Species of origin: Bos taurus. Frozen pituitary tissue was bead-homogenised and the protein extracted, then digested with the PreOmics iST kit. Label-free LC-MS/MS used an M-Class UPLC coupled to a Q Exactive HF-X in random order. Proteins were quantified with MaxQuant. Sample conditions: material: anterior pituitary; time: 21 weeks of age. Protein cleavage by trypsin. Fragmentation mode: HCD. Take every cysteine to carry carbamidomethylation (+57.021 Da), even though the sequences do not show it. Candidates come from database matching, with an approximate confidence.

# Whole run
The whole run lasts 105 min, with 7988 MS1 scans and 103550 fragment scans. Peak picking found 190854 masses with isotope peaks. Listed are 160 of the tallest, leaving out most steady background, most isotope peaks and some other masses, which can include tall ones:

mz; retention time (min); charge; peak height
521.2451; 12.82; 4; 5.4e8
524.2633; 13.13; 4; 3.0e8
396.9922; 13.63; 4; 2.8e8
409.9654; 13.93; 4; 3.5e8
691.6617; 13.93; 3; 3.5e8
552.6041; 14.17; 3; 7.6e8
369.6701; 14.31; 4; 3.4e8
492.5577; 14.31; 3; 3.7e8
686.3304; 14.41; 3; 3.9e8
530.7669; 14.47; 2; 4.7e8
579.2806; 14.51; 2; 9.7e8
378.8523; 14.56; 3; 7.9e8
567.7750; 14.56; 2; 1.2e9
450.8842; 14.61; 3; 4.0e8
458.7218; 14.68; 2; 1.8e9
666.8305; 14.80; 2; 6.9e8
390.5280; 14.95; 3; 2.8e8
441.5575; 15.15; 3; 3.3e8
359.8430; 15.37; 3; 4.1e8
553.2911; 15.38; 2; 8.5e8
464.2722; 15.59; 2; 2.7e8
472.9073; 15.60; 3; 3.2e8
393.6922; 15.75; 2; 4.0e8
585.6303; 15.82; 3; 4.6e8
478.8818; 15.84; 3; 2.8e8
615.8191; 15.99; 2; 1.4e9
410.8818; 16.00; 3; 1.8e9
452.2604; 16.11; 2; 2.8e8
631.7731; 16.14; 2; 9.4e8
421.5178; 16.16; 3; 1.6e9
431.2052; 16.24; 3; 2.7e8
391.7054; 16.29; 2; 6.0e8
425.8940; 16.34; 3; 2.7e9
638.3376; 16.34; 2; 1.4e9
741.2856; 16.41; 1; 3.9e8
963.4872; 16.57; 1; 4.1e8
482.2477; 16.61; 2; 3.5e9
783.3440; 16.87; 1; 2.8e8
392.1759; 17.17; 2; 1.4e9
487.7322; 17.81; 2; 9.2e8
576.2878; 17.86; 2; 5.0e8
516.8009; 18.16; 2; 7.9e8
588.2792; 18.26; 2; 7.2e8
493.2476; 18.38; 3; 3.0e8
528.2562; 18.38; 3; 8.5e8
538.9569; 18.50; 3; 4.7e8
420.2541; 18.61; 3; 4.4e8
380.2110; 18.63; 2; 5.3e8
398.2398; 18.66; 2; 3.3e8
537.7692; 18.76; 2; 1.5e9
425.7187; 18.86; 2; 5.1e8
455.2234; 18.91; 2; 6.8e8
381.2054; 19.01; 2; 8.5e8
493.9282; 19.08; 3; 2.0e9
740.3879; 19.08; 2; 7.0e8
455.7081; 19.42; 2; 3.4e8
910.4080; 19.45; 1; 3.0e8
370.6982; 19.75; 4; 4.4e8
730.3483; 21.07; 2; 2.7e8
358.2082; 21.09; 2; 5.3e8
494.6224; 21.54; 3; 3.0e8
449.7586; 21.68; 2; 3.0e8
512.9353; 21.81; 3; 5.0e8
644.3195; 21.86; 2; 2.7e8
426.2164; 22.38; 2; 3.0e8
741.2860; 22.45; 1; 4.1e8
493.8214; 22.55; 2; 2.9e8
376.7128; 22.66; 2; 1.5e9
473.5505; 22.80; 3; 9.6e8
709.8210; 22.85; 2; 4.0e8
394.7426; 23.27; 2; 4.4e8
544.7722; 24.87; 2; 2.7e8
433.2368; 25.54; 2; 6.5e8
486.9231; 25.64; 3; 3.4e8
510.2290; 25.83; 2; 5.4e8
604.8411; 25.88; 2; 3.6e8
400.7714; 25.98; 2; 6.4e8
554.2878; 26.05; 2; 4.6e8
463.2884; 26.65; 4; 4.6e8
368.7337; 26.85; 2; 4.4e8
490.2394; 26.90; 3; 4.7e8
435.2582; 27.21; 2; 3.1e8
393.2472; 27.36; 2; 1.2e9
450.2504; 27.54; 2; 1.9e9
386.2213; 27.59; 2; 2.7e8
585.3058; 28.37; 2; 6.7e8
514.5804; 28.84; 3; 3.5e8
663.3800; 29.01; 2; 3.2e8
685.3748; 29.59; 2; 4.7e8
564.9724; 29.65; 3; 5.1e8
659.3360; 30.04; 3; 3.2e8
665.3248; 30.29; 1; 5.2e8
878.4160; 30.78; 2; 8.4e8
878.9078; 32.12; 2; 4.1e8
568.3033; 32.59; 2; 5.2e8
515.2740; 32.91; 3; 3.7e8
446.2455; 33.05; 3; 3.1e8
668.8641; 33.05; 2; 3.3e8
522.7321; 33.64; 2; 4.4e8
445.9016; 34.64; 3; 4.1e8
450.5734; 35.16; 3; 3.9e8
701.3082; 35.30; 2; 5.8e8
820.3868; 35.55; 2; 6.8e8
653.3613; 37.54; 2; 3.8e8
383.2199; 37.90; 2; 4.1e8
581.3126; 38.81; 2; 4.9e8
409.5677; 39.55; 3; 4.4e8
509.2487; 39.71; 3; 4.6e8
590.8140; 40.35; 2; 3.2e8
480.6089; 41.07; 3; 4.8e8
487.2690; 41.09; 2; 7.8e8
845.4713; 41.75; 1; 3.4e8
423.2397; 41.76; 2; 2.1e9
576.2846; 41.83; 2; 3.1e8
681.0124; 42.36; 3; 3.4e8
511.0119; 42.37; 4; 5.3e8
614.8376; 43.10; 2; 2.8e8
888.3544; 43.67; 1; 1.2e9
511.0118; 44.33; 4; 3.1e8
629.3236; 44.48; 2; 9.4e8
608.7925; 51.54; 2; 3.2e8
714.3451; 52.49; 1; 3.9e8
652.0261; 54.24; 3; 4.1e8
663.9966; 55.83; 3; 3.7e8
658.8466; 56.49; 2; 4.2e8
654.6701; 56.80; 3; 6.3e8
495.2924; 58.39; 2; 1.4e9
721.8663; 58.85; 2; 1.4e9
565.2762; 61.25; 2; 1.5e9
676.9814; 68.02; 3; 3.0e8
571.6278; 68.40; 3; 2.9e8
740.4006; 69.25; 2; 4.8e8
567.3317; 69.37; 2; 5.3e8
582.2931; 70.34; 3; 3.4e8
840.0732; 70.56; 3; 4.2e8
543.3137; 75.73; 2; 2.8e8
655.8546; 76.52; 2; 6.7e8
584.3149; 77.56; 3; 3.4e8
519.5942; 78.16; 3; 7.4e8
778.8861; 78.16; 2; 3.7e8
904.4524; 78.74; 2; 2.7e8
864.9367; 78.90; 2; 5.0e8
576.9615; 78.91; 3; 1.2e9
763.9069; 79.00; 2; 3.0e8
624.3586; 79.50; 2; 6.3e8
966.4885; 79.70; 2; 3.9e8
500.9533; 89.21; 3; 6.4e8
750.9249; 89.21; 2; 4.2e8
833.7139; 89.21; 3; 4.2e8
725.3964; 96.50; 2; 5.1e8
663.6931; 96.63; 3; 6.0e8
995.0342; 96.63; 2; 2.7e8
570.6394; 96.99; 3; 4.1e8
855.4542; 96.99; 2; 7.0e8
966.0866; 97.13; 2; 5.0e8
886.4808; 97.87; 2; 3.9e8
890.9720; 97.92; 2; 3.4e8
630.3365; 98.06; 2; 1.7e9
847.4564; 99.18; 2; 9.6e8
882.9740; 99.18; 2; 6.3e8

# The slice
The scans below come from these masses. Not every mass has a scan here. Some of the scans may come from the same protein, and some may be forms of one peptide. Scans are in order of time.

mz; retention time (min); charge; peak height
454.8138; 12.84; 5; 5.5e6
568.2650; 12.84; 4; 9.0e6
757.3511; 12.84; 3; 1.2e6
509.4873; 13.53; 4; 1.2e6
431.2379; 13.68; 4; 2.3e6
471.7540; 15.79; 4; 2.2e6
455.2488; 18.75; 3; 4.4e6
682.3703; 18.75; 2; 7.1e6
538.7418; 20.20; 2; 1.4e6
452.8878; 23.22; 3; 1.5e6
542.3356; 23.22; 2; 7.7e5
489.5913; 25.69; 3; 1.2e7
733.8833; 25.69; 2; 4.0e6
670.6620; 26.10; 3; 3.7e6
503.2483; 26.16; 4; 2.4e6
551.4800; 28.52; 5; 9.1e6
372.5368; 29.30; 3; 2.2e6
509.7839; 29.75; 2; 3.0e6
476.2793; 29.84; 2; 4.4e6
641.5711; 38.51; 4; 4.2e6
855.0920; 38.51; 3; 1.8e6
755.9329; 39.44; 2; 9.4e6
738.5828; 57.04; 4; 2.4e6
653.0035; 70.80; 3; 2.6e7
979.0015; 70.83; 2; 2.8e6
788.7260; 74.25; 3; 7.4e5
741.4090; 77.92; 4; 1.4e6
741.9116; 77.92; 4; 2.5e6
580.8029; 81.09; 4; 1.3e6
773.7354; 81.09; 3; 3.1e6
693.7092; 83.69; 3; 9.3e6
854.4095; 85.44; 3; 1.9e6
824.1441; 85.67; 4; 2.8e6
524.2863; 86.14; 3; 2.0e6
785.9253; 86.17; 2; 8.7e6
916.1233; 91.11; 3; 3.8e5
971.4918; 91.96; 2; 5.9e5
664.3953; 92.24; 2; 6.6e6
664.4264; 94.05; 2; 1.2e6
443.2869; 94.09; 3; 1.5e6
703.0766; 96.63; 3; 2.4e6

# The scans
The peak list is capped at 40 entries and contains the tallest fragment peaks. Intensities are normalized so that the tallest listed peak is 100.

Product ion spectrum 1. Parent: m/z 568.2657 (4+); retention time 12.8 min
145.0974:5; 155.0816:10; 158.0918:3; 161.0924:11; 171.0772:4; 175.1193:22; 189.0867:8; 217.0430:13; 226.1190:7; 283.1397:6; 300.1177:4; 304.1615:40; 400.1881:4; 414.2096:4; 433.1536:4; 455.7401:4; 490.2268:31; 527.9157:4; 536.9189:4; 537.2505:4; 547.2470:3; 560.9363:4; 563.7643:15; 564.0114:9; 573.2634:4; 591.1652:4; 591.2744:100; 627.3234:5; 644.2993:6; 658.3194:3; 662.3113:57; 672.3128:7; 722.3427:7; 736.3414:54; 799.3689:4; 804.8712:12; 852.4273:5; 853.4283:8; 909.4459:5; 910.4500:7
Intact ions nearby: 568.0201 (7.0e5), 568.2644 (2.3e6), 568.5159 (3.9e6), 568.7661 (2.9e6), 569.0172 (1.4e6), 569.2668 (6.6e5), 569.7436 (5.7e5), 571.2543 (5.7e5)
Peptide call: TSEDEPRRSEGVQHATGEER
How sure: fairly high, 90%
Annotated peaks:
175.1193 → y1
304.1615 → y2
490.2268 → y4
591.2744 → y5
662.3113 → y6
799.3689 → y7
400.1881 → y7²⁺
189.0867 → b2
433.1536 → b4
672.3128 → b12²⁺
736.3414 → b13²⁺
804.8712 → b14²⁺
536.9189 → b14³⁺
158.0918 → y1-NH3
573.2634 → y5-H2O
644.2993 → y6-H2O
910.4500 → y16-H2O²⁺
171.0772 → b2-H2O
300.1177 → b3-H2O
161.0924 → a2
563.7643 → p-H2O⁴⁺
564.0114 → p-NH3⁴⁺
537.2505 → b14³⁺ isotope

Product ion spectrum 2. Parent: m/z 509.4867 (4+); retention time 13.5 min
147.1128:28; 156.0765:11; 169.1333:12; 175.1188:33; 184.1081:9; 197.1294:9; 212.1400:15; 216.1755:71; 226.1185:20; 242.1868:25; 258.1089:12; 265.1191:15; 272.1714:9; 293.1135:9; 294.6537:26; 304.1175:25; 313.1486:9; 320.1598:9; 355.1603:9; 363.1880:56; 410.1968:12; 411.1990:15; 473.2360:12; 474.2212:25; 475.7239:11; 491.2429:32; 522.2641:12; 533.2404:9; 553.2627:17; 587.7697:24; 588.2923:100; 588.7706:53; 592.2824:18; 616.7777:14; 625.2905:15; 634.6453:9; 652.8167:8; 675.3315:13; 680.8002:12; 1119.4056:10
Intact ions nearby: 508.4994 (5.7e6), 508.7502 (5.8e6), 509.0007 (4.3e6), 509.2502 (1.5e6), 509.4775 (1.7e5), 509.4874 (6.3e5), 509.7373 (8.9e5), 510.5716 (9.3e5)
Peptide call: IKYESTDHEEQSPQSEK
How sure: fairly high, 90%
Annotated peaks:
147.1128 → y1
363.1880 → y3
491.2429 → y4
294.6537 → y5²⁺
675.3315 → y6
242.1868 → b2
616.7777 → b10²⁺
680.8002 → b11²⁺
473.2360 → y4-H2O
474.2212 → y4-NH3
410.1968 → b7-H2O²⁺
226.1185 → int. PQ
258.1089 → int. EQ
265.1191 → int. YE-CO
293.1135 → int. YE
313.1486 → int. QSP

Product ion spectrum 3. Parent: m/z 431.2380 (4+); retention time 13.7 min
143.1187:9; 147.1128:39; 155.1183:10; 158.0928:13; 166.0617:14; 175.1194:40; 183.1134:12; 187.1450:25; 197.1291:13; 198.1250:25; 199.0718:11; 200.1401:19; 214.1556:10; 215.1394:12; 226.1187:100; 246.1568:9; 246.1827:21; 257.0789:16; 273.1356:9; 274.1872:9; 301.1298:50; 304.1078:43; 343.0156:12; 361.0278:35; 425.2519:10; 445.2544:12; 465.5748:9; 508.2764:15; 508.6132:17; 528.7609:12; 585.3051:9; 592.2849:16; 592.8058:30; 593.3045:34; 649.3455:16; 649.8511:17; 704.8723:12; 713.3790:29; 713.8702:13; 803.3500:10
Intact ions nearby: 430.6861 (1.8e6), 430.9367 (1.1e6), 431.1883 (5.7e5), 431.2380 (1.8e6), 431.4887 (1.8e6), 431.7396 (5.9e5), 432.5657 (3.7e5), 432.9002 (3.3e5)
Peptide call: AKPQIPAERDREPSK
How sure: fairly high, 90%
Annotated peaks:
147.1128 → y1
592.8058 → y10²⁺
649.3455 → y11²⁺
713.3790 → y12²⁺
508.2764 → y13³⁺
200.1401 → b2
425.2519 → b4
704.8723 → y12-NH3²⁺
183.1134 → b2-NH3
508.6132 → y13³⁺ isotope
593.3045 → y10²⁺ isotope
649.8511 → y11²⁺ isotope

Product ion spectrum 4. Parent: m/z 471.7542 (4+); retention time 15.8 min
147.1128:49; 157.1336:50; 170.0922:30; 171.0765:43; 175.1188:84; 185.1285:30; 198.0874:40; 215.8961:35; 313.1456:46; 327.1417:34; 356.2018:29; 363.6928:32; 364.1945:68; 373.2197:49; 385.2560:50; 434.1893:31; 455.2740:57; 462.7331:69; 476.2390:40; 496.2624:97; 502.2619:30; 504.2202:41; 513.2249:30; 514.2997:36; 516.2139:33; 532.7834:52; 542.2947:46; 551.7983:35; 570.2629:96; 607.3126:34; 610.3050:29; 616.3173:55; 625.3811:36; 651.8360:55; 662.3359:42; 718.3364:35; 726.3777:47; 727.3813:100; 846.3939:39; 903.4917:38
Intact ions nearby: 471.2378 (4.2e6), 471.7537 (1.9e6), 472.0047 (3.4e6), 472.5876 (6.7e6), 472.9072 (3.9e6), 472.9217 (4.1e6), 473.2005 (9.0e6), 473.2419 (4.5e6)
Peptide call: RNPSDPQRIPINPSHR
How sure: fairly high, 90%
Annotated peaks:
175.1188 → y1
496.2624 → y4
610.3050 → y5
570.2629 → b5
476.2390 → b8²⁺
532.7834 → b9²⁺

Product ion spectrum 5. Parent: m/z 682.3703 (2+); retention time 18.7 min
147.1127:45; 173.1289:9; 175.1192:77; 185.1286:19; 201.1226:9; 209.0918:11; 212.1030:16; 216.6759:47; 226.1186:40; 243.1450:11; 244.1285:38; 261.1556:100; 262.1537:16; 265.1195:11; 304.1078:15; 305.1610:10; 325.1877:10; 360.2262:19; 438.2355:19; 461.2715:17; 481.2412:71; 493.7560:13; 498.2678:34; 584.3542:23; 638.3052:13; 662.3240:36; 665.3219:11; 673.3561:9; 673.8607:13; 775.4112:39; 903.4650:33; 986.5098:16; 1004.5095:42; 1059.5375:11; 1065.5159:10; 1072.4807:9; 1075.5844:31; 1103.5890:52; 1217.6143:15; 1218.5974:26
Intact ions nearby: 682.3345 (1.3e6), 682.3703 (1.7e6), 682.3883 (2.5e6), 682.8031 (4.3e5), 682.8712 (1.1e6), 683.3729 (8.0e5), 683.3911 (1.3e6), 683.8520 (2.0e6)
Peptide call: RFQTEIQTVNK
How sure: high, 99%
Annotated peaks:
147.1127 → y1
261.1556 → y2
360.2262 → y3
461.2715 → y4
662.3240 → b5
775.4112 → b6
903.4650 → b7
1004.5095 → b8
1103.5890 → b9
1217.6143 → b10
243.1450 → y2-H2O
244.1285 → y2-NH3
986.5098 → b8-H2O
493.7560 → b8-H2O²⁺
1075.5844 → a9
673.3561 → p-H2O²⁺
673.8607 → p-NH3²⁺
173.1289 → int. TV-CO
201.1226 → int. TV

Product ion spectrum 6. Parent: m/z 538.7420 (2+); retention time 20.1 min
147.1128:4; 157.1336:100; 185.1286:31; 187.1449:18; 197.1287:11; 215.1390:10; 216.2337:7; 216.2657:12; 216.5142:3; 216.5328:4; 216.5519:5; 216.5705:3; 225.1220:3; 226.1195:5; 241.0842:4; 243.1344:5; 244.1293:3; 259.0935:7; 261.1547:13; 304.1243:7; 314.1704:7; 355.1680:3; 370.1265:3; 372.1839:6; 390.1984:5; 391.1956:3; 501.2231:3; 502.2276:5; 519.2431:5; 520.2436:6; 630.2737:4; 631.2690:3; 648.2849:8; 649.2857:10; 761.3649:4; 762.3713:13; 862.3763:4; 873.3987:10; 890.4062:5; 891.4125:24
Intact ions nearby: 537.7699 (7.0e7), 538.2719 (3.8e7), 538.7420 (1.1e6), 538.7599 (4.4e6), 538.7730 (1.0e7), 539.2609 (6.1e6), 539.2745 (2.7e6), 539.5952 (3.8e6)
Peptide call: WEAWNENK
How sure: fairly high, 90%
Annotated peaks:
147.1128 → y1
261.1547 → y2
390.1984 → y3
761.3649 → y6
890.4062 → y7
244.1293 → y2-NH3
372.1839 → y3-H2O

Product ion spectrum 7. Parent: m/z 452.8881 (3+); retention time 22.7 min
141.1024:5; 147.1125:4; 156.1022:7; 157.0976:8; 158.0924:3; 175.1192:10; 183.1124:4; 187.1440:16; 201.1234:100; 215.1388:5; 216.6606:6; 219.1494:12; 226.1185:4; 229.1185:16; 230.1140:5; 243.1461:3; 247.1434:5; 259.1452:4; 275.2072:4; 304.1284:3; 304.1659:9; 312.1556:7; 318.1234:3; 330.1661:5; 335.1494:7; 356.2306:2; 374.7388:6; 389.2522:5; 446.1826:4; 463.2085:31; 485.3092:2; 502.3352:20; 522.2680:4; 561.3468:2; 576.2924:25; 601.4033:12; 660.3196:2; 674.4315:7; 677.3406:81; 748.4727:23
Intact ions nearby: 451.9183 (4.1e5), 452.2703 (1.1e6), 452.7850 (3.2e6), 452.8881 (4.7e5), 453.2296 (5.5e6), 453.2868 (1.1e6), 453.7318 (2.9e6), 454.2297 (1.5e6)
Peptide call: RCGVQSFYSPR
How sure: low, 60%
Annotated peaks:
175.1192 → y1
522.2680 → y4
158.0924 → y1-NH3
Further peaks fit a co-eluting peptide: GVFVLNKK/2 at m/z 452.78, with y1 147.1125, b2 157.0976, y2 275.2072, b3 304.1659, y3 389.2522, y4 502.3352, y5 601.4033, y6 748.4727

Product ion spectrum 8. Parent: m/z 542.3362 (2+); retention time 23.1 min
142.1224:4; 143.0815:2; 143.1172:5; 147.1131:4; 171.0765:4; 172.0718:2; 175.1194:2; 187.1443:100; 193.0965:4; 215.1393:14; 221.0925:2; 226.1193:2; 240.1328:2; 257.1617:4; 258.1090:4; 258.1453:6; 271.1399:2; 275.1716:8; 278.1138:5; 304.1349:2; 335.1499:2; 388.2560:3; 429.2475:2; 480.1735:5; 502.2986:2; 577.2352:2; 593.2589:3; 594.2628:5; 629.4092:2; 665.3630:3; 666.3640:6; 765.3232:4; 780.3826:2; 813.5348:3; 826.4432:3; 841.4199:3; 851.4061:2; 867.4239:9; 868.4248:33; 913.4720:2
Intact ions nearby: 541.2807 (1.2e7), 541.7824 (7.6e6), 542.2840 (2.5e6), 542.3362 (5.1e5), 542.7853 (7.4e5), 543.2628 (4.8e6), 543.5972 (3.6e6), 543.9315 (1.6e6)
Peptide call: NGVALIVNKR
How sure: low, 45%
Runners-up: NGVAIIVNKR [low, 45%]
Leucine and isoleucine cannot be told apart here.
Annotated peaks, taking the likeliest candidate:
175.1194 → y1
629.4092 → y5
813.5348 → y7
172.0718 → b2
271.1399 → b3

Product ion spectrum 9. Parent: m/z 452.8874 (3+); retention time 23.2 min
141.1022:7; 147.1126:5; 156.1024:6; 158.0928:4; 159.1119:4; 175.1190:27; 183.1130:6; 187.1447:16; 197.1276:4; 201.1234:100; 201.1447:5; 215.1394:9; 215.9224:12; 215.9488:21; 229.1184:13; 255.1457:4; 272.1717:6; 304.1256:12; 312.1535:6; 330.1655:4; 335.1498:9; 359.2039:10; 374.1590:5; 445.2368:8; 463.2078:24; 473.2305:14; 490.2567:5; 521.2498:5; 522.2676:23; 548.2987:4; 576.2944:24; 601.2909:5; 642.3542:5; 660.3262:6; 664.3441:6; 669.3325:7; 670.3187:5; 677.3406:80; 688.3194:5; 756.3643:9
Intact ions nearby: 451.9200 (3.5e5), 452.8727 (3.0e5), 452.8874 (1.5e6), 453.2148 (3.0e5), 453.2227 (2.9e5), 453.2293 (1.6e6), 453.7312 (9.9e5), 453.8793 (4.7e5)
Peptide call: RCGVQSFYSPR
How sure: high, 99%
Annotated peaks:
175.1190 → y1
272.1717 → y2
359.2039 → y3
522.2676 → y4
669.3325 → y5
756.3643 → y6
374.1590 → b3
473.2305 → b4
601.2909 → b5
688.3194 → b6
158.0928 → y1-NH3
255.1457 → y2-NH3
670.3187 → b6-H2O
445.2368 → a4
660.3262 → a6

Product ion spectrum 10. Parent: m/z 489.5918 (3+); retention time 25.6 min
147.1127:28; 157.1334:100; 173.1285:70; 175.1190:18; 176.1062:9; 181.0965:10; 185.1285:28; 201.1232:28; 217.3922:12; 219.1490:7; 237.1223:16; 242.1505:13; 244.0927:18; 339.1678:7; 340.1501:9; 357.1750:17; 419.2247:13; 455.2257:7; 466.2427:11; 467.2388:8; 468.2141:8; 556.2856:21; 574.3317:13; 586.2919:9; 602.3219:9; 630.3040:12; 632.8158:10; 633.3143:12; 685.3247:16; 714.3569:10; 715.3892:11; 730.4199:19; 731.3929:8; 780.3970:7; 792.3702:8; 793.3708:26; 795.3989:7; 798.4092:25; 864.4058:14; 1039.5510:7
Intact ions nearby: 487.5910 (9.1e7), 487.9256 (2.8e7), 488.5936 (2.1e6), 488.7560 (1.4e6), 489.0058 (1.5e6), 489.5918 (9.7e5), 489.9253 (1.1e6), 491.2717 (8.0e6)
Peptide call: ALQDLQLEHGSQK
How sure: high, 99%
Annotated peaks:
147.1127 → y1
419.2247 → y4
556.2856 → y5
685.3247 → y6
798.4092 → y7
1039.5510 → y9
185.1285 → b2
780.3970 → y7-H2O
455.2257 → y8-NH3²⁺
632.8158 → y11-H2O²⁺
633.3143 → y11-NH3²⁺
157.1334 → a2
242.1505 → int. LQ
244.0927 → int. QD
357.1750 → int. LQD

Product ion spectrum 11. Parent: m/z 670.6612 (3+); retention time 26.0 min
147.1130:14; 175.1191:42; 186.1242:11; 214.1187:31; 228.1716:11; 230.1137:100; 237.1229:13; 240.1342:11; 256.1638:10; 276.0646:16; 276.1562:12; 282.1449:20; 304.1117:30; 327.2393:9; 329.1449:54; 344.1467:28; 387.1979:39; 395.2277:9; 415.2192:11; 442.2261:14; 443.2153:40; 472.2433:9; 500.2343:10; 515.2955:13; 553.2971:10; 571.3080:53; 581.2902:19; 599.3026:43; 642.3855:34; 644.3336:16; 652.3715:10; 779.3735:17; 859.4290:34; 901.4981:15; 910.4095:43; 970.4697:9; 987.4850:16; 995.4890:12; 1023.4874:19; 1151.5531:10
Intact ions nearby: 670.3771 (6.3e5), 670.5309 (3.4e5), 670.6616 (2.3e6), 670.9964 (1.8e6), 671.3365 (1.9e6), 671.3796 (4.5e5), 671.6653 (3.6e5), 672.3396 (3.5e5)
Peptide call: ERYGVSSMIQSQEKPDR
How sure: high, 99%
Annotated peaks:
175.1191 → y1
387.1979 → y3
515.2955 → y4
644.3336 → y5
859.4290 → y7
987.4850 → y8
779.3735 → b7
910.4095 → b8
1023.4874 → b9
1151.5531 → b10
970.4697 → y8-NH3

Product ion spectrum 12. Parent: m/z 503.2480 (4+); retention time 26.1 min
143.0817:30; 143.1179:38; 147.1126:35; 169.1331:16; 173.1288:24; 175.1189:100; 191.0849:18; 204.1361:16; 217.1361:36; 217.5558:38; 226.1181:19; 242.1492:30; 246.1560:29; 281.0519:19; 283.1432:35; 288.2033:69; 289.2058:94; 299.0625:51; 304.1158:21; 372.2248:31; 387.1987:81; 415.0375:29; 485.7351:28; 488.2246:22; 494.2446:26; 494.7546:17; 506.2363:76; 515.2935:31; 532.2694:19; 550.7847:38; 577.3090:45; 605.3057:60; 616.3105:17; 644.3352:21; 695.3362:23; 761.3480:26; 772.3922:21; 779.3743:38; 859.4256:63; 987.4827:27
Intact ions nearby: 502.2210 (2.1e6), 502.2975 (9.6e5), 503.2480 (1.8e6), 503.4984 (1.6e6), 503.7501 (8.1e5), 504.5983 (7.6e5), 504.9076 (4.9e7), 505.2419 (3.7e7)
Same neutral mass as scan 11, at another charge and at about the same time. The peaks in common include that scan's b7, y1, y3, y4, y5, y7 and y8.
Peptide call: ERYGVSSMIQSQEKPDR
How sure: high, 99%
Annotated peaks:
175.1189 → y1
387.1987 → y3
515.2935 → y4
644.3352 → y5
772.3922 → y6
859.4256 → y7
987.4827 → y8
494.2446 → y8²⁺
550.7847 → y9²⁺
616.3105 → y10²⁺
506.2363 → b4
605.3057 → b5
779.3743 → b7
485.7351 → y8-NH3²⁺
488.2246 → b4-H2O
761.3480 → b7-H2O
577.3090 → a5
242.1492 → int. IQ

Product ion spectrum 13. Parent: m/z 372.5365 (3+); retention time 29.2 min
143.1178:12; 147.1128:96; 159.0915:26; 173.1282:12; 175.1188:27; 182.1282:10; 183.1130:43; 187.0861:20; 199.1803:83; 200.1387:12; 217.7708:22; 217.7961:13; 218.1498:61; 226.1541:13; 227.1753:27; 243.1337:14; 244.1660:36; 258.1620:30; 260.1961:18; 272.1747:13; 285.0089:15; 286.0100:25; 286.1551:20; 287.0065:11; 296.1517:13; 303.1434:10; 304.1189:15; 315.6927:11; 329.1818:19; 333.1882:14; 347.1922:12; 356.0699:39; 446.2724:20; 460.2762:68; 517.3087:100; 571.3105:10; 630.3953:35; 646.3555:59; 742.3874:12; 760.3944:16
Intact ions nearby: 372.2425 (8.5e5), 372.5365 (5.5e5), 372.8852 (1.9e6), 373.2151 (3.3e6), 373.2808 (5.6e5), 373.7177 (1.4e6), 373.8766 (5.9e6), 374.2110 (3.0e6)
Peptide call: QVEELRWR
How sure: low, 45%
Annotated peaks:
175.1188 → y1
517.3087 → y3
630.3953 → y4
315.6927 → y4²⁺
742.3874 → y5-NH3
200.1387 → a2
329.1818 → a3
159.0915 → imm. W

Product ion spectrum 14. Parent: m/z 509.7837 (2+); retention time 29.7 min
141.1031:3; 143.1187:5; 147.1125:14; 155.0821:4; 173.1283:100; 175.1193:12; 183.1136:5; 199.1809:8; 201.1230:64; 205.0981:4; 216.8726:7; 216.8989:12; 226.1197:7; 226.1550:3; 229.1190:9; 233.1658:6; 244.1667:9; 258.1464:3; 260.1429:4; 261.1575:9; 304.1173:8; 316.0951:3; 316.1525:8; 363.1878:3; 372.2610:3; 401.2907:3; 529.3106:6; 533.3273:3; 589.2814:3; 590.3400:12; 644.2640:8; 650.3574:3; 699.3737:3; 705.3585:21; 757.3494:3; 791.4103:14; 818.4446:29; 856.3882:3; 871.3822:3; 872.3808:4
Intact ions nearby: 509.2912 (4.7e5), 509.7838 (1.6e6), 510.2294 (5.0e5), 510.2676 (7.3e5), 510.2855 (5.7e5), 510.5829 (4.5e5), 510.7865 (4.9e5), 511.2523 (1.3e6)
Peptide call: SIIDSMKPK
How sure: high, 99%
Annotated peaks:
147.1125 → y1
244.1667 → y2
372.2610 → y3
590.3400 → y5
705.3585 → y6
818.4446 → y7
201.1230 → b2
226.1550 → y2-H2O
183.1136 → b2-H2O
173.1283 → a2
229.1190 → int. ID
260.1429 → int. MK
316.1525 → int. IDS

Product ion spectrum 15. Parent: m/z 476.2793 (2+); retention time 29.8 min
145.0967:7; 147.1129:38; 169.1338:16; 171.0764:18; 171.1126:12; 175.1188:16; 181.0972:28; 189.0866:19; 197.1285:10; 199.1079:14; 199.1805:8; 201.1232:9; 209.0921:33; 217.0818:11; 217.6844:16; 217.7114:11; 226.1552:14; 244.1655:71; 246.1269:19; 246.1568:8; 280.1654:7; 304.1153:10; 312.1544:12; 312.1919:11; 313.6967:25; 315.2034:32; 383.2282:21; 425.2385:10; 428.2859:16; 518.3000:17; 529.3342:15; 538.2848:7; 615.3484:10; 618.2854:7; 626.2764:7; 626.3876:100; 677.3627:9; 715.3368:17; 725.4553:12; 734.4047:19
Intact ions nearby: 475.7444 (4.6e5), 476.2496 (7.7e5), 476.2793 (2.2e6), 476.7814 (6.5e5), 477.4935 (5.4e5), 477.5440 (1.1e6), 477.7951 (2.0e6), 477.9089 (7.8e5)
Peptide call: EPVPTLAPK
How sure: high, 99%
Annotated peaks:
147.1129 → y1
244.1655 → y2
315.2034 → y3
428.2859 → y4
529.3342 → y5
626.3876 → y6
313.6967 → y6²⁺
725.4553 → y7
226.1552 → y2-H2O
209.0921 → b2-H2O
199.1079 → a2
169.1338 → int. PV-CO
197.1285 → int. PV
312.1919 → int. PTL
383.2282 → int. PTLA

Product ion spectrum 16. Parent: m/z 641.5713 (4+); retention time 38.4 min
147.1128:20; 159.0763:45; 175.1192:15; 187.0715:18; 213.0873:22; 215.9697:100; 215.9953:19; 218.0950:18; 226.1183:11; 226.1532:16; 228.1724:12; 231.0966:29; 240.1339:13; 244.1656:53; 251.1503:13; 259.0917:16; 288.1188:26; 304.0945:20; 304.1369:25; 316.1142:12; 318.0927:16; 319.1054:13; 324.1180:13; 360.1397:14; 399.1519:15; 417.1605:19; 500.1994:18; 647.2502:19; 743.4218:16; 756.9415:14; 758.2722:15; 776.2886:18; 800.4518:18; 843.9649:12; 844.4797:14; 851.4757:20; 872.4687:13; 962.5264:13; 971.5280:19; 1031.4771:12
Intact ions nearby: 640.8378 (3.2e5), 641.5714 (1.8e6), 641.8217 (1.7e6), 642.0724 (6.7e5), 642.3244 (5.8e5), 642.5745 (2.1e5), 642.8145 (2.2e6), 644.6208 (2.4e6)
Peptide call: TGEETEETSSSNLVKVEELEKPK
How sure: high, 99%
Annotated peaks:
147.1128 → y1
244.1656 → y2
251.1503 → y4²⁺
743.4218 → y6
872.4687 → y7
971.5280 → y8
756.9415 → y13²⁺
800.4518 → y14²⁺
843.9649 → y15²⁺
159.0763 → b2
288.1188 → b3
417.1605 → b4
647.2502 → b6
776.2886 → b7
226.1532 → y2-H2O
399.1519 → b4-H2O
500.1994 → b5-H2O
758.2722 → b7-H2O
187.0715 → int. GE
213.0873 → int. ET-H2O
228.1724 → int. VK
231.0966 → int. ET
259.0917 → int. EE
316.1142 → int. GEE
360.1397 → int. EET

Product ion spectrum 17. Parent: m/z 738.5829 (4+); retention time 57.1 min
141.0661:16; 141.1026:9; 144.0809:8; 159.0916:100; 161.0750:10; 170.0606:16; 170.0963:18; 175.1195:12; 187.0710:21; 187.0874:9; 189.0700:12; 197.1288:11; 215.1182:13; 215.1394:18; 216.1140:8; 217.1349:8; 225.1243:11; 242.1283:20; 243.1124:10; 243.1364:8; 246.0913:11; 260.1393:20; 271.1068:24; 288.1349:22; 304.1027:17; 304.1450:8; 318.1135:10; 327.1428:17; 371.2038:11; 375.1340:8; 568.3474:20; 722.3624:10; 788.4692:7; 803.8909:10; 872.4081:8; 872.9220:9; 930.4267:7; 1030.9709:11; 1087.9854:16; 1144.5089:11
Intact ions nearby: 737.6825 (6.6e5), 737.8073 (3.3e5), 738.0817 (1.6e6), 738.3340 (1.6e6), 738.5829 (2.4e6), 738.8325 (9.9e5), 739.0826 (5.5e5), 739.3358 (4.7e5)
Peptide call: WTGMGELNSDDHYIYYCGQQSLRR with an M+2 precursor
How sure: fairly high, 90%
Annotated peaks:
175.1195 → y1
722.3624 → y11²⁺
803.8909 → y12²⁺
872.4081 → y13²⁺
1030.9709 → y16²⁺
1087.9854 → y17²⁺
1144.5089 → y18²⁺
288.1349 → b2
327.1428 → b3-H2O
260.1393 → a2
246.0913 → int. GMG
318.1135 → int. MGE
375.1340 → int. GMGE
159.0916 → imm. W

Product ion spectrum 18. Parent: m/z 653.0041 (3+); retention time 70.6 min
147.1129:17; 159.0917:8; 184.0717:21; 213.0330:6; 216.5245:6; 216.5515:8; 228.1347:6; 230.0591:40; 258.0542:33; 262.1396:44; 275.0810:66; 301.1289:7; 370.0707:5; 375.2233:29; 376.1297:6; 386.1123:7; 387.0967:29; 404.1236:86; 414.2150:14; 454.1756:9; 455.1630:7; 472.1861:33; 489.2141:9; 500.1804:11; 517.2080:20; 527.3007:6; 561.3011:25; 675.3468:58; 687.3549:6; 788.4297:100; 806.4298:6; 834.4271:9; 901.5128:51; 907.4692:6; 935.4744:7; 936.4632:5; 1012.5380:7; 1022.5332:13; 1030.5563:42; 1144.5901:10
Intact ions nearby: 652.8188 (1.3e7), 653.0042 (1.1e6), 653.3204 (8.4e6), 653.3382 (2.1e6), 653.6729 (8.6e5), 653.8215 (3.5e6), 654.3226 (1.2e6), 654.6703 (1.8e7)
Peptide call: YVRPGGGFTPNFQLFEK
How sure: fairly high, 90%
Annotated peaks:
147.1129 → y1
1022.5332 → y8
687.3549 → b7
834.4271 → b8
935.4744 → b9
907.4692 → y7-H2O
806.4298 → a8
Further peaks fit a co-eluting peptide: CNEIINWLDK/2 at m/z 652.82, with y2 262.1396, b2 275.0810, y3 375.2233, b3 404.1236, b4 517.2080, y4 561.3011, y5 675.3468, y6 788.4297, y7 901.5128, y8 1030.5563

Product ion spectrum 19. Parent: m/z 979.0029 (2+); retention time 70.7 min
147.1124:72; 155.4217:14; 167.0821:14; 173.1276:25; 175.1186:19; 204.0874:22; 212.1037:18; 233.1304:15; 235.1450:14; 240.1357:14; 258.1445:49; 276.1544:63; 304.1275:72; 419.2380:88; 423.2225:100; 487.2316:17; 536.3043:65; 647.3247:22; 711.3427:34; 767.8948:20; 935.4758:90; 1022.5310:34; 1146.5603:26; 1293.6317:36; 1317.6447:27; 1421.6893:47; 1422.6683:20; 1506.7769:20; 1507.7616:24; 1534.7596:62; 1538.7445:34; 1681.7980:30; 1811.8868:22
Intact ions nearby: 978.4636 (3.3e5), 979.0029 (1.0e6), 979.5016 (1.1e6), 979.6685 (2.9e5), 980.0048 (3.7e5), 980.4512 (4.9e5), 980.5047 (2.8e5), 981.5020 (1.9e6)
Same neutral mass as scan 18, at another charge and at about the same time. The peaks in common include scan 18's b9, y1 and y8.
Peptide call: YVRPGGGFTPNFQLFEK
How sure: high, 99%
Annotated peaks:
147.1124 → y1
276.1544 → y2
423.2225 → y3
536.3043 → y4
1022.5310 → y8
1538.7445 → y14
419.2380 → b3
935.4758 → b9
1146.5603 → b11
1293.6317 → b12
647.3247 → b12²⁺
1421.6893 → b13
711.3427 → b13²⁺
1534.7596 → b14
767.8948 → b14²⁺
258.1445 → y2-H2O
235.1450 → a2
1506.7769 → a14
212.1037 → int. PN
487.2316 → int. PNFQ

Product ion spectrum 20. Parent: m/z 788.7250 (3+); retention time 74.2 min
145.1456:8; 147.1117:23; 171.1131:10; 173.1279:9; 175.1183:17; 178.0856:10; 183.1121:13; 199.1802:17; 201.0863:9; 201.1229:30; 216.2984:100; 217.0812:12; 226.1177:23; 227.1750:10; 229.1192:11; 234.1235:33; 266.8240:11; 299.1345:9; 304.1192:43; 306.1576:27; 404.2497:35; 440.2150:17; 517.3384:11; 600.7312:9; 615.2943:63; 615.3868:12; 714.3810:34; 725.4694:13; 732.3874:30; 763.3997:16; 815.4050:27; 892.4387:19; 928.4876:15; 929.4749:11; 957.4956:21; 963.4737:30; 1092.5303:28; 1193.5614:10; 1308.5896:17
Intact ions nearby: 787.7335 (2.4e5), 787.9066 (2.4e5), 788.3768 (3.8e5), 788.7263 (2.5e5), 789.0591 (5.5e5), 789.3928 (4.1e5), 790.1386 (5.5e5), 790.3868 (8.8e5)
Peptide call: EVVKFEPQVDTEAEDMISAVK
How sure: high, 99%
Annotated peaks:
147.1117 → y1
404.2497 → y4
517.3384 → y5
763.3997 → y7
892.4387 → y8
963.4737 → y9
1092.5303 → y10
1193.5614 → y11
1308.5896 → y12
229.1192 → b2
732.3874 → b6
957.4956 → b8
714.3810 → b6-H2O
201.1229 → a2

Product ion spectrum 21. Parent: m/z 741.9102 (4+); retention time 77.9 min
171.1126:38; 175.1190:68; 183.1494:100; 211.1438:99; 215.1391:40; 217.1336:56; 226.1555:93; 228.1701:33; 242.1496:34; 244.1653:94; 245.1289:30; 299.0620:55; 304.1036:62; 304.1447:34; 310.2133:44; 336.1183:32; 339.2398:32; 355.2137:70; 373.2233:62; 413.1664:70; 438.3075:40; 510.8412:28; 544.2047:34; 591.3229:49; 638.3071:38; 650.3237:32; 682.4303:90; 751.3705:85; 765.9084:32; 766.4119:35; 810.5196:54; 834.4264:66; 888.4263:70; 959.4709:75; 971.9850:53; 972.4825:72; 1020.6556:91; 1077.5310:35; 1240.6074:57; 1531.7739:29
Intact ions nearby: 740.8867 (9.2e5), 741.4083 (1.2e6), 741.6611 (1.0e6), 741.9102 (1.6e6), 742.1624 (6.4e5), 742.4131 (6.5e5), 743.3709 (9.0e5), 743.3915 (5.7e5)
Peptide call: KPFPLVKPLPGEEPLFTIAHTQEAFR with an M+2 precursor
How sure: fairly high, 90%
Annotated peaks:
175.1190 → y1
650.3237 → y5
751.3705 → y6
888.4263 → y7
959.4709 → y8
765.9084 → y13²⁺
971.9850 → y17²⁺
226.1555 → b2
373.2233 → b3
682.4303 → b6
810.5196 → b7
1020.6556 → b9
510.8412 → b9²⁺
355.2137 → b3-H2O
183.1494 → int. PL-CO
211.1438 → int. PL
215.1391 → int. TI
217.1336 → int. PF-CO
228.1701 → int. VK
245.1289 → int. PF
310.2133 → int. PLV
339.2398 → int. KPL
413.1664 → int. PGEE
438.3075 → int. PLVK
766.4119 → y13²⁺ isotope
972.4825 → y17²⁺ isotope

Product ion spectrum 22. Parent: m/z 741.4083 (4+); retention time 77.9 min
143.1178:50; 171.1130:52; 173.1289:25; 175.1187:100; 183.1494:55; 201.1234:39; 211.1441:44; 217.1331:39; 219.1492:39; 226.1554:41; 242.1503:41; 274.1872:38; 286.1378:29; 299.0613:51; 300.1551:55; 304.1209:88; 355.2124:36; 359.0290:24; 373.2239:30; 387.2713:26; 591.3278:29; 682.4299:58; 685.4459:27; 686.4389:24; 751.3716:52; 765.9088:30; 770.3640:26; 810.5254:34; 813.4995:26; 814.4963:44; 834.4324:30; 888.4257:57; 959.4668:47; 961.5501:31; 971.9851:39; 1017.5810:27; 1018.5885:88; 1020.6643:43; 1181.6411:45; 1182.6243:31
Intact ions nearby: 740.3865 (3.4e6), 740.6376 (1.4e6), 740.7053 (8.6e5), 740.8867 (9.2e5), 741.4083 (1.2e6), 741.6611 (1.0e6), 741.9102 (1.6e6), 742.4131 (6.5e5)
Peptide call: KPFPLVKPLPGEEPLFTIAHTQEAFR
How sure: fairly high, 90%
Annotated peaks:
175.1187 → y1
751.3716 → y6
888.4257 → y7
959.4668 → y8
765.9088 → y13²⁺
971.9851 → y17²⁺
226.1554 → b2
373.2239 → b3
682.4299 → b6
810.5254 → b7
1020.6643 → b9
1181.6411 → y21-H2O²⁺
355.2124 → b3-H2O
Further peaks fit a co-eluting peptide: LGEYGFQNALIVR/2 at m/z 740.40, with b2 171.1130, y2 274.1872, b3 300.1551, y3 387.2713, y7 813.4995, y9 1017.5810

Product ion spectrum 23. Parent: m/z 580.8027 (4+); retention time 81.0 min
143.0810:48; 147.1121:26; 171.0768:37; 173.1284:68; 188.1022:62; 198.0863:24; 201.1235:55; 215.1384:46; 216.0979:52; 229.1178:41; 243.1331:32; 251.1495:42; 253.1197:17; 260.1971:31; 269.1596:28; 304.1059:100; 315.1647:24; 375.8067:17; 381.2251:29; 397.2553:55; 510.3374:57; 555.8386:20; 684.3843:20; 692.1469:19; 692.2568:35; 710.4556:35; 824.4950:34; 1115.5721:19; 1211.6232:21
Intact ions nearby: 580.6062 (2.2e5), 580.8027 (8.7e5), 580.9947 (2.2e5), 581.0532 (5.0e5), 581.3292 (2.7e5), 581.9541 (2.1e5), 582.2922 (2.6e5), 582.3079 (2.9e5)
Peptide call: NTVEIFKFEEEENSLLHLK with an M+1 precursor
How sure: high, 99%
Annotated peaks:
147.1121 → y1
260.1971 → y2
397.2553 → y3
510.3374 → y4
710.4556 → y6
824.4950 → y7
1211.6232 → y10
216.0979 → b2
315.1647 → b3
198.0863 → b2-H2O
188.1022 → a2

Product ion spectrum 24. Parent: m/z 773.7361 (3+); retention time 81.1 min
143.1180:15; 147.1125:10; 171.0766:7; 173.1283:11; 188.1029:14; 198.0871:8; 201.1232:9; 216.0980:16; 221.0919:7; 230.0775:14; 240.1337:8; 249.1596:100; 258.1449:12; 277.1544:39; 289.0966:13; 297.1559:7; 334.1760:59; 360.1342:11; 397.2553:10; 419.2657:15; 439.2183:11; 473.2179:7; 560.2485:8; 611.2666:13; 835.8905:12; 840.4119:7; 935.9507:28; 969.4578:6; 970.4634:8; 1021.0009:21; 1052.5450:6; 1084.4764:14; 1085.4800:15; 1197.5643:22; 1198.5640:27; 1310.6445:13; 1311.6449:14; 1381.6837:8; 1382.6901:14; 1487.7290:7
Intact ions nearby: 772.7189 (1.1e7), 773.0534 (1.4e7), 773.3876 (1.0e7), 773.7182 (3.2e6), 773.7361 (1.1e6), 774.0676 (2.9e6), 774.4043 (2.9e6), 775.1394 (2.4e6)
Peptide call: NTVEIFKFEEEENSLLHLK
How sure: low, 60%
Annotated peaks:
147.1125 → y1
397.2553 → y3
1487.7290 → y12
1052.5450 → y17²⁺
216.0980 → b2
198.0871 → b2-H2O
297.1559 → b3-H2O
188.1029 → a2

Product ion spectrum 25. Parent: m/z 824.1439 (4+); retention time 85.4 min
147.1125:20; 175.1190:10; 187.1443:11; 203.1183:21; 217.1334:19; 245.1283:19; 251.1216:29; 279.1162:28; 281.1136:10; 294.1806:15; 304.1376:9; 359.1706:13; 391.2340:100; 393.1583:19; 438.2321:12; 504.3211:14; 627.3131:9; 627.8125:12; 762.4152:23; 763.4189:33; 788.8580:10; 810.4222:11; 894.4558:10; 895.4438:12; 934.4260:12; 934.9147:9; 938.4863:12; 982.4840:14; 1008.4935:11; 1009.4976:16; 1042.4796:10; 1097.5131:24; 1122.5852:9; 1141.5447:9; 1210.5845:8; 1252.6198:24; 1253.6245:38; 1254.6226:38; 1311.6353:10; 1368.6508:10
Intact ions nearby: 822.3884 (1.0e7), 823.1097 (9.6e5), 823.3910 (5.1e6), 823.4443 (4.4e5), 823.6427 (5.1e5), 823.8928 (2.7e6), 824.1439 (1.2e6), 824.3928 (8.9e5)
Peptide call: SKTDCHAGVGGTIYEYGALTIDGEEYIPFK with an M+2 precursor
How sure: fairly high, 90%
Annotated peaks:
147.1125 → y1
294.1806 → y2
391.2340 → y3
504.3211 → y4
982.4840 → y8
1097.5131 → y9
1210.5845 → y10
1311.6353 → y11
788.8580 → b15²⁺
934.4260 → b18²⁺

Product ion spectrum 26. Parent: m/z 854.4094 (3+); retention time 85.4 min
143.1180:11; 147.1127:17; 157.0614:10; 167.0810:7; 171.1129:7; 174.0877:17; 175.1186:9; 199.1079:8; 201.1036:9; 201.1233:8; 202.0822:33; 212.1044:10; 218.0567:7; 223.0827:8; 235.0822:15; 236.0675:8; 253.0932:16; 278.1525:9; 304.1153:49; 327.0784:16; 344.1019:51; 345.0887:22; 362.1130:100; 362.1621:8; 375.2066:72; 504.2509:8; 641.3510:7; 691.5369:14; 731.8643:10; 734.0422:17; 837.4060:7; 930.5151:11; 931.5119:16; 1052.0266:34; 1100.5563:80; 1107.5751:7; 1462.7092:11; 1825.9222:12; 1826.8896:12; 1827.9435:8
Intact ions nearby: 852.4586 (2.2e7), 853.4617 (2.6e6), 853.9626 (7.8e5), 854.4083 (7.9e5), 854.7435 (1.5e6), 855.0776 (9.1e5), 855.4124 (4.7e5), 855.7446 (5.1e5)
Peptide call: NSCPPTSELLGSPDRLFWEPMK
How sure: fairly high, 90%
Annotated peaks:
147.1127 → y1
278.1525 → y2
375.2066 → y3
504.2509 → y4
837.4060 → y6
1462.7092 → y12
731.8643 → y12²⁺
1052.0266 → y18²⁺
1100.5563 → y19²⁺
734.0422 → y19³⁺
202.0822 → b2
362.1130 → b3
344.1019 → b3-H2O
345.0887 → b3-NH3
174.0877 → a2
143.1180 → int. LG-CO
171.1129 → int. LG
199.1079 → int. PT
641.3510 → int. PTSELL

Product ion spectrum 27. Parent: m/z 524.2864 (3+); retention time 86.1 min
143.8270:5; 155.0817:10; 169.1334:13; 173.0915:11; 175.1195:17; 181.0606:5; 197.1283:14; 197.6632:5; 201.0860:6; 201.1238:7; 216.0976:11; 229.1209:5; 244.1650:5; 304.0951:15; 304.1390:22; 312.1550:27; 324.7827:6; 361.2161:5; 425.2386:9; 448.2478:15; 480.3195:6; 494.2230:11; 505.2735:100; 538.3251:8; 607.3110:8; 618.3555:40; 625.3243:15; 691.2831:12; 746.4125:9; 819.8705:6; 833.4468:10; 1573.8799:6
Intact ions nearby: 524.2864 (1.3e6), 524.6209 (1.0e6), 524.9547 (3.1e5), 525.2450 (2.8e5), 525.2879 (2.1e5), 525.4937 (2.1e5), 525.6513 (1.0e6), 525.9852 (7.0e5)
Peptide call: EAPVDLLSQIGSSVR
How sure: high, 99%
Annotated peaks:
175.1195 → y1
361.2161 → y3
448.2478 → y4
505.2735 → y5
618.3555 → y6
746.4125 → y7
833.4468 → y8
425.2386 → y12³⁺
201.0860 → b2
625.3243 → b6
494.2230 → b5-H2O
607.3110 → b6-H2O
173.0915 → a2
169.1334 → int. PV-CO
197.1283 → int. PV
201.1238 → int. LS
216.0976 → int. SQ
312.1550 → int. PVD
538.3251 → int. PVDLL

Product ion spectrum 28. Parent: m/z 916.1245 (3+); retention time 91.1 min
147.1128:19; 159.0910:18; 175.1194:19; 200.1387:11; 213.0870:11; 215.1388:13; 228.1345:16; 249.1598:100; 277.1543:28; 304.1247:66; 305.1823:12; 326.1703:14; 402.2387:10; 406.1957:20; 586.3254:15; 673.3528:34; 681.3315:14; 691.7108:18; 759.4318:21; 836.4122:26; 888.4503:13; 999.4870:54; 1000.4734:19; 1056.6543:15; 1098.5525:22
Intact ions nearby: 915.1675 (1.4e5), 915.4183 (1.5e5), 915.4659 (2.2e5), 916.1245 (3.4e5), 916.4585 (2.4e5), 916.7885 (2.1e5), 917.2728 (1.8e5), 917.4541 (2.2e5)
Peptide call: YLETYLNLHWTNVVYYSPNEVK with an M+1 precursor
How sure: fairly high, 90%
Annotated peaks:
147.1128 → y1
586.3254 → y5
673.3528 → y6
836.4122 → y7
999.4870 → y8
1098.5525 → y9
277.1543 → b2
406.1957 → b3
249.1598 → a2
200.1387 → int. LN-CO
228.1345 → int. LN
159.0910 → imm. W

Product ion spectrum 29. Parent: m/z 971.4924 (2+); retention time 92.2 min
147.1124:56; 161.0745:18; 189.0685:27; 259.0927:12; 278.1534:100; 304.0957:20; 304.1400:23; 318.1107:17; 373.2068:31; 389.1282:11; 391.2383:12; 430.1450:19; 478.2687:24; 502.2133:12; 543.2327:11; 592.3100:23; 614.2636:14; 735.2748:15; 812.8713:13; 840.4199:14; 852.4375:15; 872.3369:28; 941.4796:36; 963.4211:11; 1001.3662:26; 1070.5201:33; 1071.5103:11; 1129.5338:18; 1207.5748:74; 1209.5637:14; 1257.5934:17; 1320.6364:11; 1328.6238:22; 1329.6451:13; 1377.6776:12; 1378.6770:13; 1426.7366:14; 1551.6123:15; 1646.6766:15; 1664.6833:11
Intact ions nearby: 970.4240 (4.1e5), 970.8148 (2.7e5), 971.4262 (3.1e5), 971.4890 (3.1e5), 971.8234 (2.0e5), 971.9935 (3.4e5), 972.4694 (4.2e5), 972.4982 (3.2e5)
Peptide call: GLACNPNCLITELLPEK
How sure: low, 60%
Annotated peaks:
147.1124 → y1
373.2068 → y3
1426.7366 → y12

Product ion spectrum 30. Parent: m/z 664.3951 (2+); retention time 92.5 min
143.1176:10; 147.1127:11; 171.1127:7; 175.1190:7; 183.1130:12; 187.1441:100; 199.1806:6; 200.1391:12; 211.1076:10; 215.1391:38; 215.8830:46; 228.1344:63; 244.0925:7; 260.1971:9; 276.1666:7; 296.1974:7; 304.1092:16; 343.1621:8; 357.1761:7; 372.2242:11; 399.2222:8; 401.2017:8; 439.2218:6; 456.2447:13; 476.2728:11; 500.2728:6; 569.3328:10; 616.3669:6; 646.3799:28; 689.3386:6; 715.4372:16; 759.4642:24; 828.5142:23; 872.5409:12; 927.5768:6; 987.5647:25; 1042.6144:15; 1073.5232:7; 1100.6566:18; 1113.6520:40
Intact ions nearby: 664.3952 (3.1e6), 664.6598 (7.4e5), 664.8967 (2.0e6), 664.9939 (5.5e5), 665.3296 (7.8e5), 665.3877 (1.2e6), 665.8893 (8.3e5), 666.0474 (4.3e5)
Peptide call: INIDILGISELK
How sure: high, 99%
Annotated peaks:
147.1127 → y1
260.1971 → y2
476.2728 → y4
646.3799 → y6
759.4642 → y7
872.5409 → y8
987.5647 → y9
1100.6566 → y10
228.1344 → b2
456.2447 → b4
569.3328 → b5
211.1076 → b2-NH3
439.2218 → b4-NH3
200.1391 → a2
343.1621 → int. NID
399.2222 → int. DILG

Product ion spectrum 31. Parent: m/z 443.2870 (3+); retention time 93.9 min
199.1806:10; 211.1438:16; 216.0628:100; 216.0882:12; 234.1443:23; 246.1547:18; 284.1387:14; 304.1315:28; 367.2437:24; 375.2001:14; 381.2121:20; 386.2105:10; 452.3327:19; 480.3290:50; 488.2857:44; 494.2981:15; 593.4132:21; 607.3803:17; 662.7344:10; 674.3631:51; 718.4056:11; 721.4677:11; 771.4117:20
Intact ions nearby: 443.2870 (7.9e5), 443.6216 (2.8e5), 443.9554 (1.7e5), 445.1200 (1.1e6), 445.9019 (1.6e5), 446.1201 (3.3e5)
Peptide call: RPLILQLIFSK
How sure: high, 99%
Annotated peaks:
234.1443 → y2
381.2121 → y3
494.2981 → y4
607.3803 → y5
367.2437 → b3
480.3290 → b4
593.4132 → b5
721.4677 → b6
718.4056 → y6-NH3
452.3327 → a4

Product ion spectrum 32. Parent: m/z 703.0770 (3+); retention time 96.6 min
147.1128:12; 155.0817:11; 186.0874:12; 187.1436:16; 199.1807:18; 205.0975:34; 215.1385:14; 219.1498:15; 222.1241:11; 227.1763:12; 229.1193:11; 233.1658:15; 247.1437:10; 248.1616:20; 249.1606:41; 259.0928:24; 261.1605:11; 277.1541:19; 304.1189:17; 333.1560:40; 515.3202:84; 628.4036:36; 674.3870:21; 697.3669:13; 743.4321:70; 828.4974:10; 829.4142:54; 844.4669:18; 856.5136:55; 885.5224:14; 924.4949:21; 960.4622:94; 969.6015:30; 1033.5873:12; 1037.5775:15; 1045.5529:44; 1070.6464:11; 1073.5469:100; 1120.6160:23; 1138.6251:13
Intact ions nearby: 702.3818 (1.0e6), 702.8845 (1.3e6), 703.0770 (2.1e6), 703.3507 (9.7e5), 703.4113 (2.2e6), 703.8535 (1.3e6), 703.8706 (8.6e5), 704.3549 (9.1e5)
Peptide call: IYSPHVLNLTLIDLPGITK
How sure: high, 99%
Annotated peaks:
147.1128 → y1
248.1616 → y2
515.3202 → y5
628.4036 → y6
743.4321 → y7
856.5136 → y8
969.6015 → y9
1070.6464 → y10
277.1541 → b2
697.3669 → b6
924.4949 → b8
1037.5775 → b9
1138.6251 → b10
1120.6160 → b10-H2O
674.3870 → b12-NH3²⁺
249.1606 → a2
155.0817 → int. PG
187.1436 → int. LT-CO
199.1807 → int. LI-CO
215.1385 → int. LT
227.1763 → int. LI
229.1193 → int. ID

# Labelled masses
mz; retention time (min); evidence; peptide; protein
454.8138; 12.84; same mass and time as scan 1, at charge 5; TSEDEPRRSEGVQHATGEER; CFDP2
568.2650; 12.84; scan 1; TSEDEPRRSEGVQHATGEER; CFDP2
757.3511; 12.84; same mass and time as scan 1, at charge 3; TSEDEPRRSEGVQHATGEER; CFDP2
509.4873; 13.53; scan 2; IKYESTDHEEQSPQSEK; USP8
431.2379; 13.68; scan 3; AKPQIPAERDREPSK; USP8
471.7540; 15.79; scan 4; RNPSDPQRIPINPSHR; EFEMP1
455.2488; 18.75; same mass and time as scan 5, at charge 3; RFQTEIQTVNK; DARS1
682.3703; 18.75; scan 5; RFQTEIQTVNK; DARS1
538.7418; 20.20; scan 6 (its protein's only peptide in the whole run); WEAWNENK; DBIL5 (rests on one peptide)
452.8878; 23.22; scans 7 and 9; RCGVQSFYSPR; CENPV
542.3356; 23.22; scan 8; NGVALIVNKR (I or L uncertain); CFDP2
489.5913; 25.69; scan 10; ALQDLQLEHGSQK; LZTFL1
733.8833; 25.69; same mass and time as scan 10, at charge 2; ALQDLQLEHGSQK; LZTFL1
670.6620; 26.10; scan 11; ERYGVSSMIQSQEKPDR; DARS1
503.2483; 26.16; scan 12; ERYGVSSMIQSQEKPDR; DARS1
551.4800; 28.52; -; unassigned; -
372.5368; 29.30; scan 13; QVEELRWR (only a guess); TMEM109, if the peptide is right
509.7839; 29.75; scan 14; SIIDSMKPK; LZTFL1
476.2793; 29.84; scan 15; EPVPTLAPK; PCNP
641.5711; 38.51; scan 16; TGEETEETSSSNLVKVEELEKPK; CFDP2
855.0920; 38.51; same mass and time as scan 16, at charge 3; TGEETEETSSSNLVKVEELEKPK; CFDP2
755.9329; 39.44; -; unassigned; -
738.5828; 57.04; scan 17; WTGMGELNSDDHYIYYCGQQSLRR with an M+2 precursor; CFDP2
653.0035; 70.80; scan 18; YVRPGGGFTPNFQLFEK; GPX3
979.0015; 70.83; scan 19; YVRPGGGFTPNFQLFEK; GPX3
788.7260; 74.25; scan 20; EVVKFEPQVDTEAEDMISAVK; BAZ1B
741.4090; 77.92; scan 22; KPFPLVKPLPGEEPLFTIAHTQEAFR; BAZ1B
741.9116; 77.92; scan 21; KPFPLVKPLPGEEPLFTIAHTQEAFR with an M+2 precursor; BAZ1B
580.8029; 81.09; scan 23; NTVEIFKFEEEENSLLHLK with an M+1 precursor; PON2
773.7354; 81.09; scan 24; NTVEIFKFEEEENSLLHLK (uncertain); PON2, if the peptide is right
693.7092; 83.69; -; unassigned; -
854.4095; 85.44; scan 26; NSCPPTSELLGSPDRLFWEPMK; GPX3
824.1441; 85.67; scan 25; SKTDCHAGVGGTIYEYGALTIDGEEYIPFK with an M+2 precursor; GPX3
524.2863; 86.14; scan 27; EAPVDLLSQIGSSVR; TMEM109
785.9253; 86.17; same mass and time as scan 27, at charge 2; EAPVDLLSQIGSSVR; TMEM109
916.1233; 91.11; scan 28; YLETYLNLHWTNVVYYSPNEVK with an M+1 precursor; PON2
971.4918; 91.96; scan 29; GLACNPNCLITELLPEK (uncertain); GLA, if the peptide is right
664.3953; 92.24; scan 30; INIDILGISELK; CFDP2
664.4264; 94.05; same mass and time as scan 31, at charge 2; RPLILQLIFSK; DNM2
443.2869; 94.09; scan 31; RPLILQLIFSK; DNM2
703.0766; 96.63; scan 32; IYSPHVLNLTLIDLPGITK; DNM2

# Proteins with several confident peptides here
- Scans 1, 8, 16, 17 and 30: 5 peptides of Craniofacial development protein 2 (CFDP2, O02751). These scans cover residues 133-155, 185-204 and 268-313 of its 592 residues.
- Scans 2 and 3: 2 peptides of Ubiquitin carboxyl-terminal hydrolase 8 (USP8, Q0IIM6). These scans cover residues 422-438 and 665-679 of its 1085 residues.
- Scans 5, 11 and 12: 2 peptides of Aspartate--tRNA ligase, cytoplasmic (DARS1, Q3SYZ4). These scans cover residues 27-43 and 320-330 of its 501 residues.
- Scans 10 and 14: 2 peptides of Leucine zipper transcription factor-like protein 1 (LZTFL1, Q3ZBL4). These scans cover residues 129-137 and 188-200 of its 299 residues.
- Scans 18, 19, 25 and 26: 3 peptides of Glutathione peroxidase 3 (GPX3, P37141). These scans cover residues 28-57, 121-137 and 154-175 of its 226 residues.
- Scans 20, 21 and 22: 2 peptides of Tyrosine-protein kinase BAZ1B (BAZ1B, E1B6X6). These scans cover residues 8-33 and 823-843 of its 1482 residues.
- Scans 23 and 28: 2 peptides of Serum paraoxonase/arylesterase 2 (PON2, Q58DS7). These scans cover residues 138-156 and 192-213 of its 354 residues. Scan 24 may belong here too.
- Scans 31 and 32: 2 peptides of Dynamin-2 (DNM2, A6H7I5). These scans cover residues 67-77 and 124-142 of its 866 residues.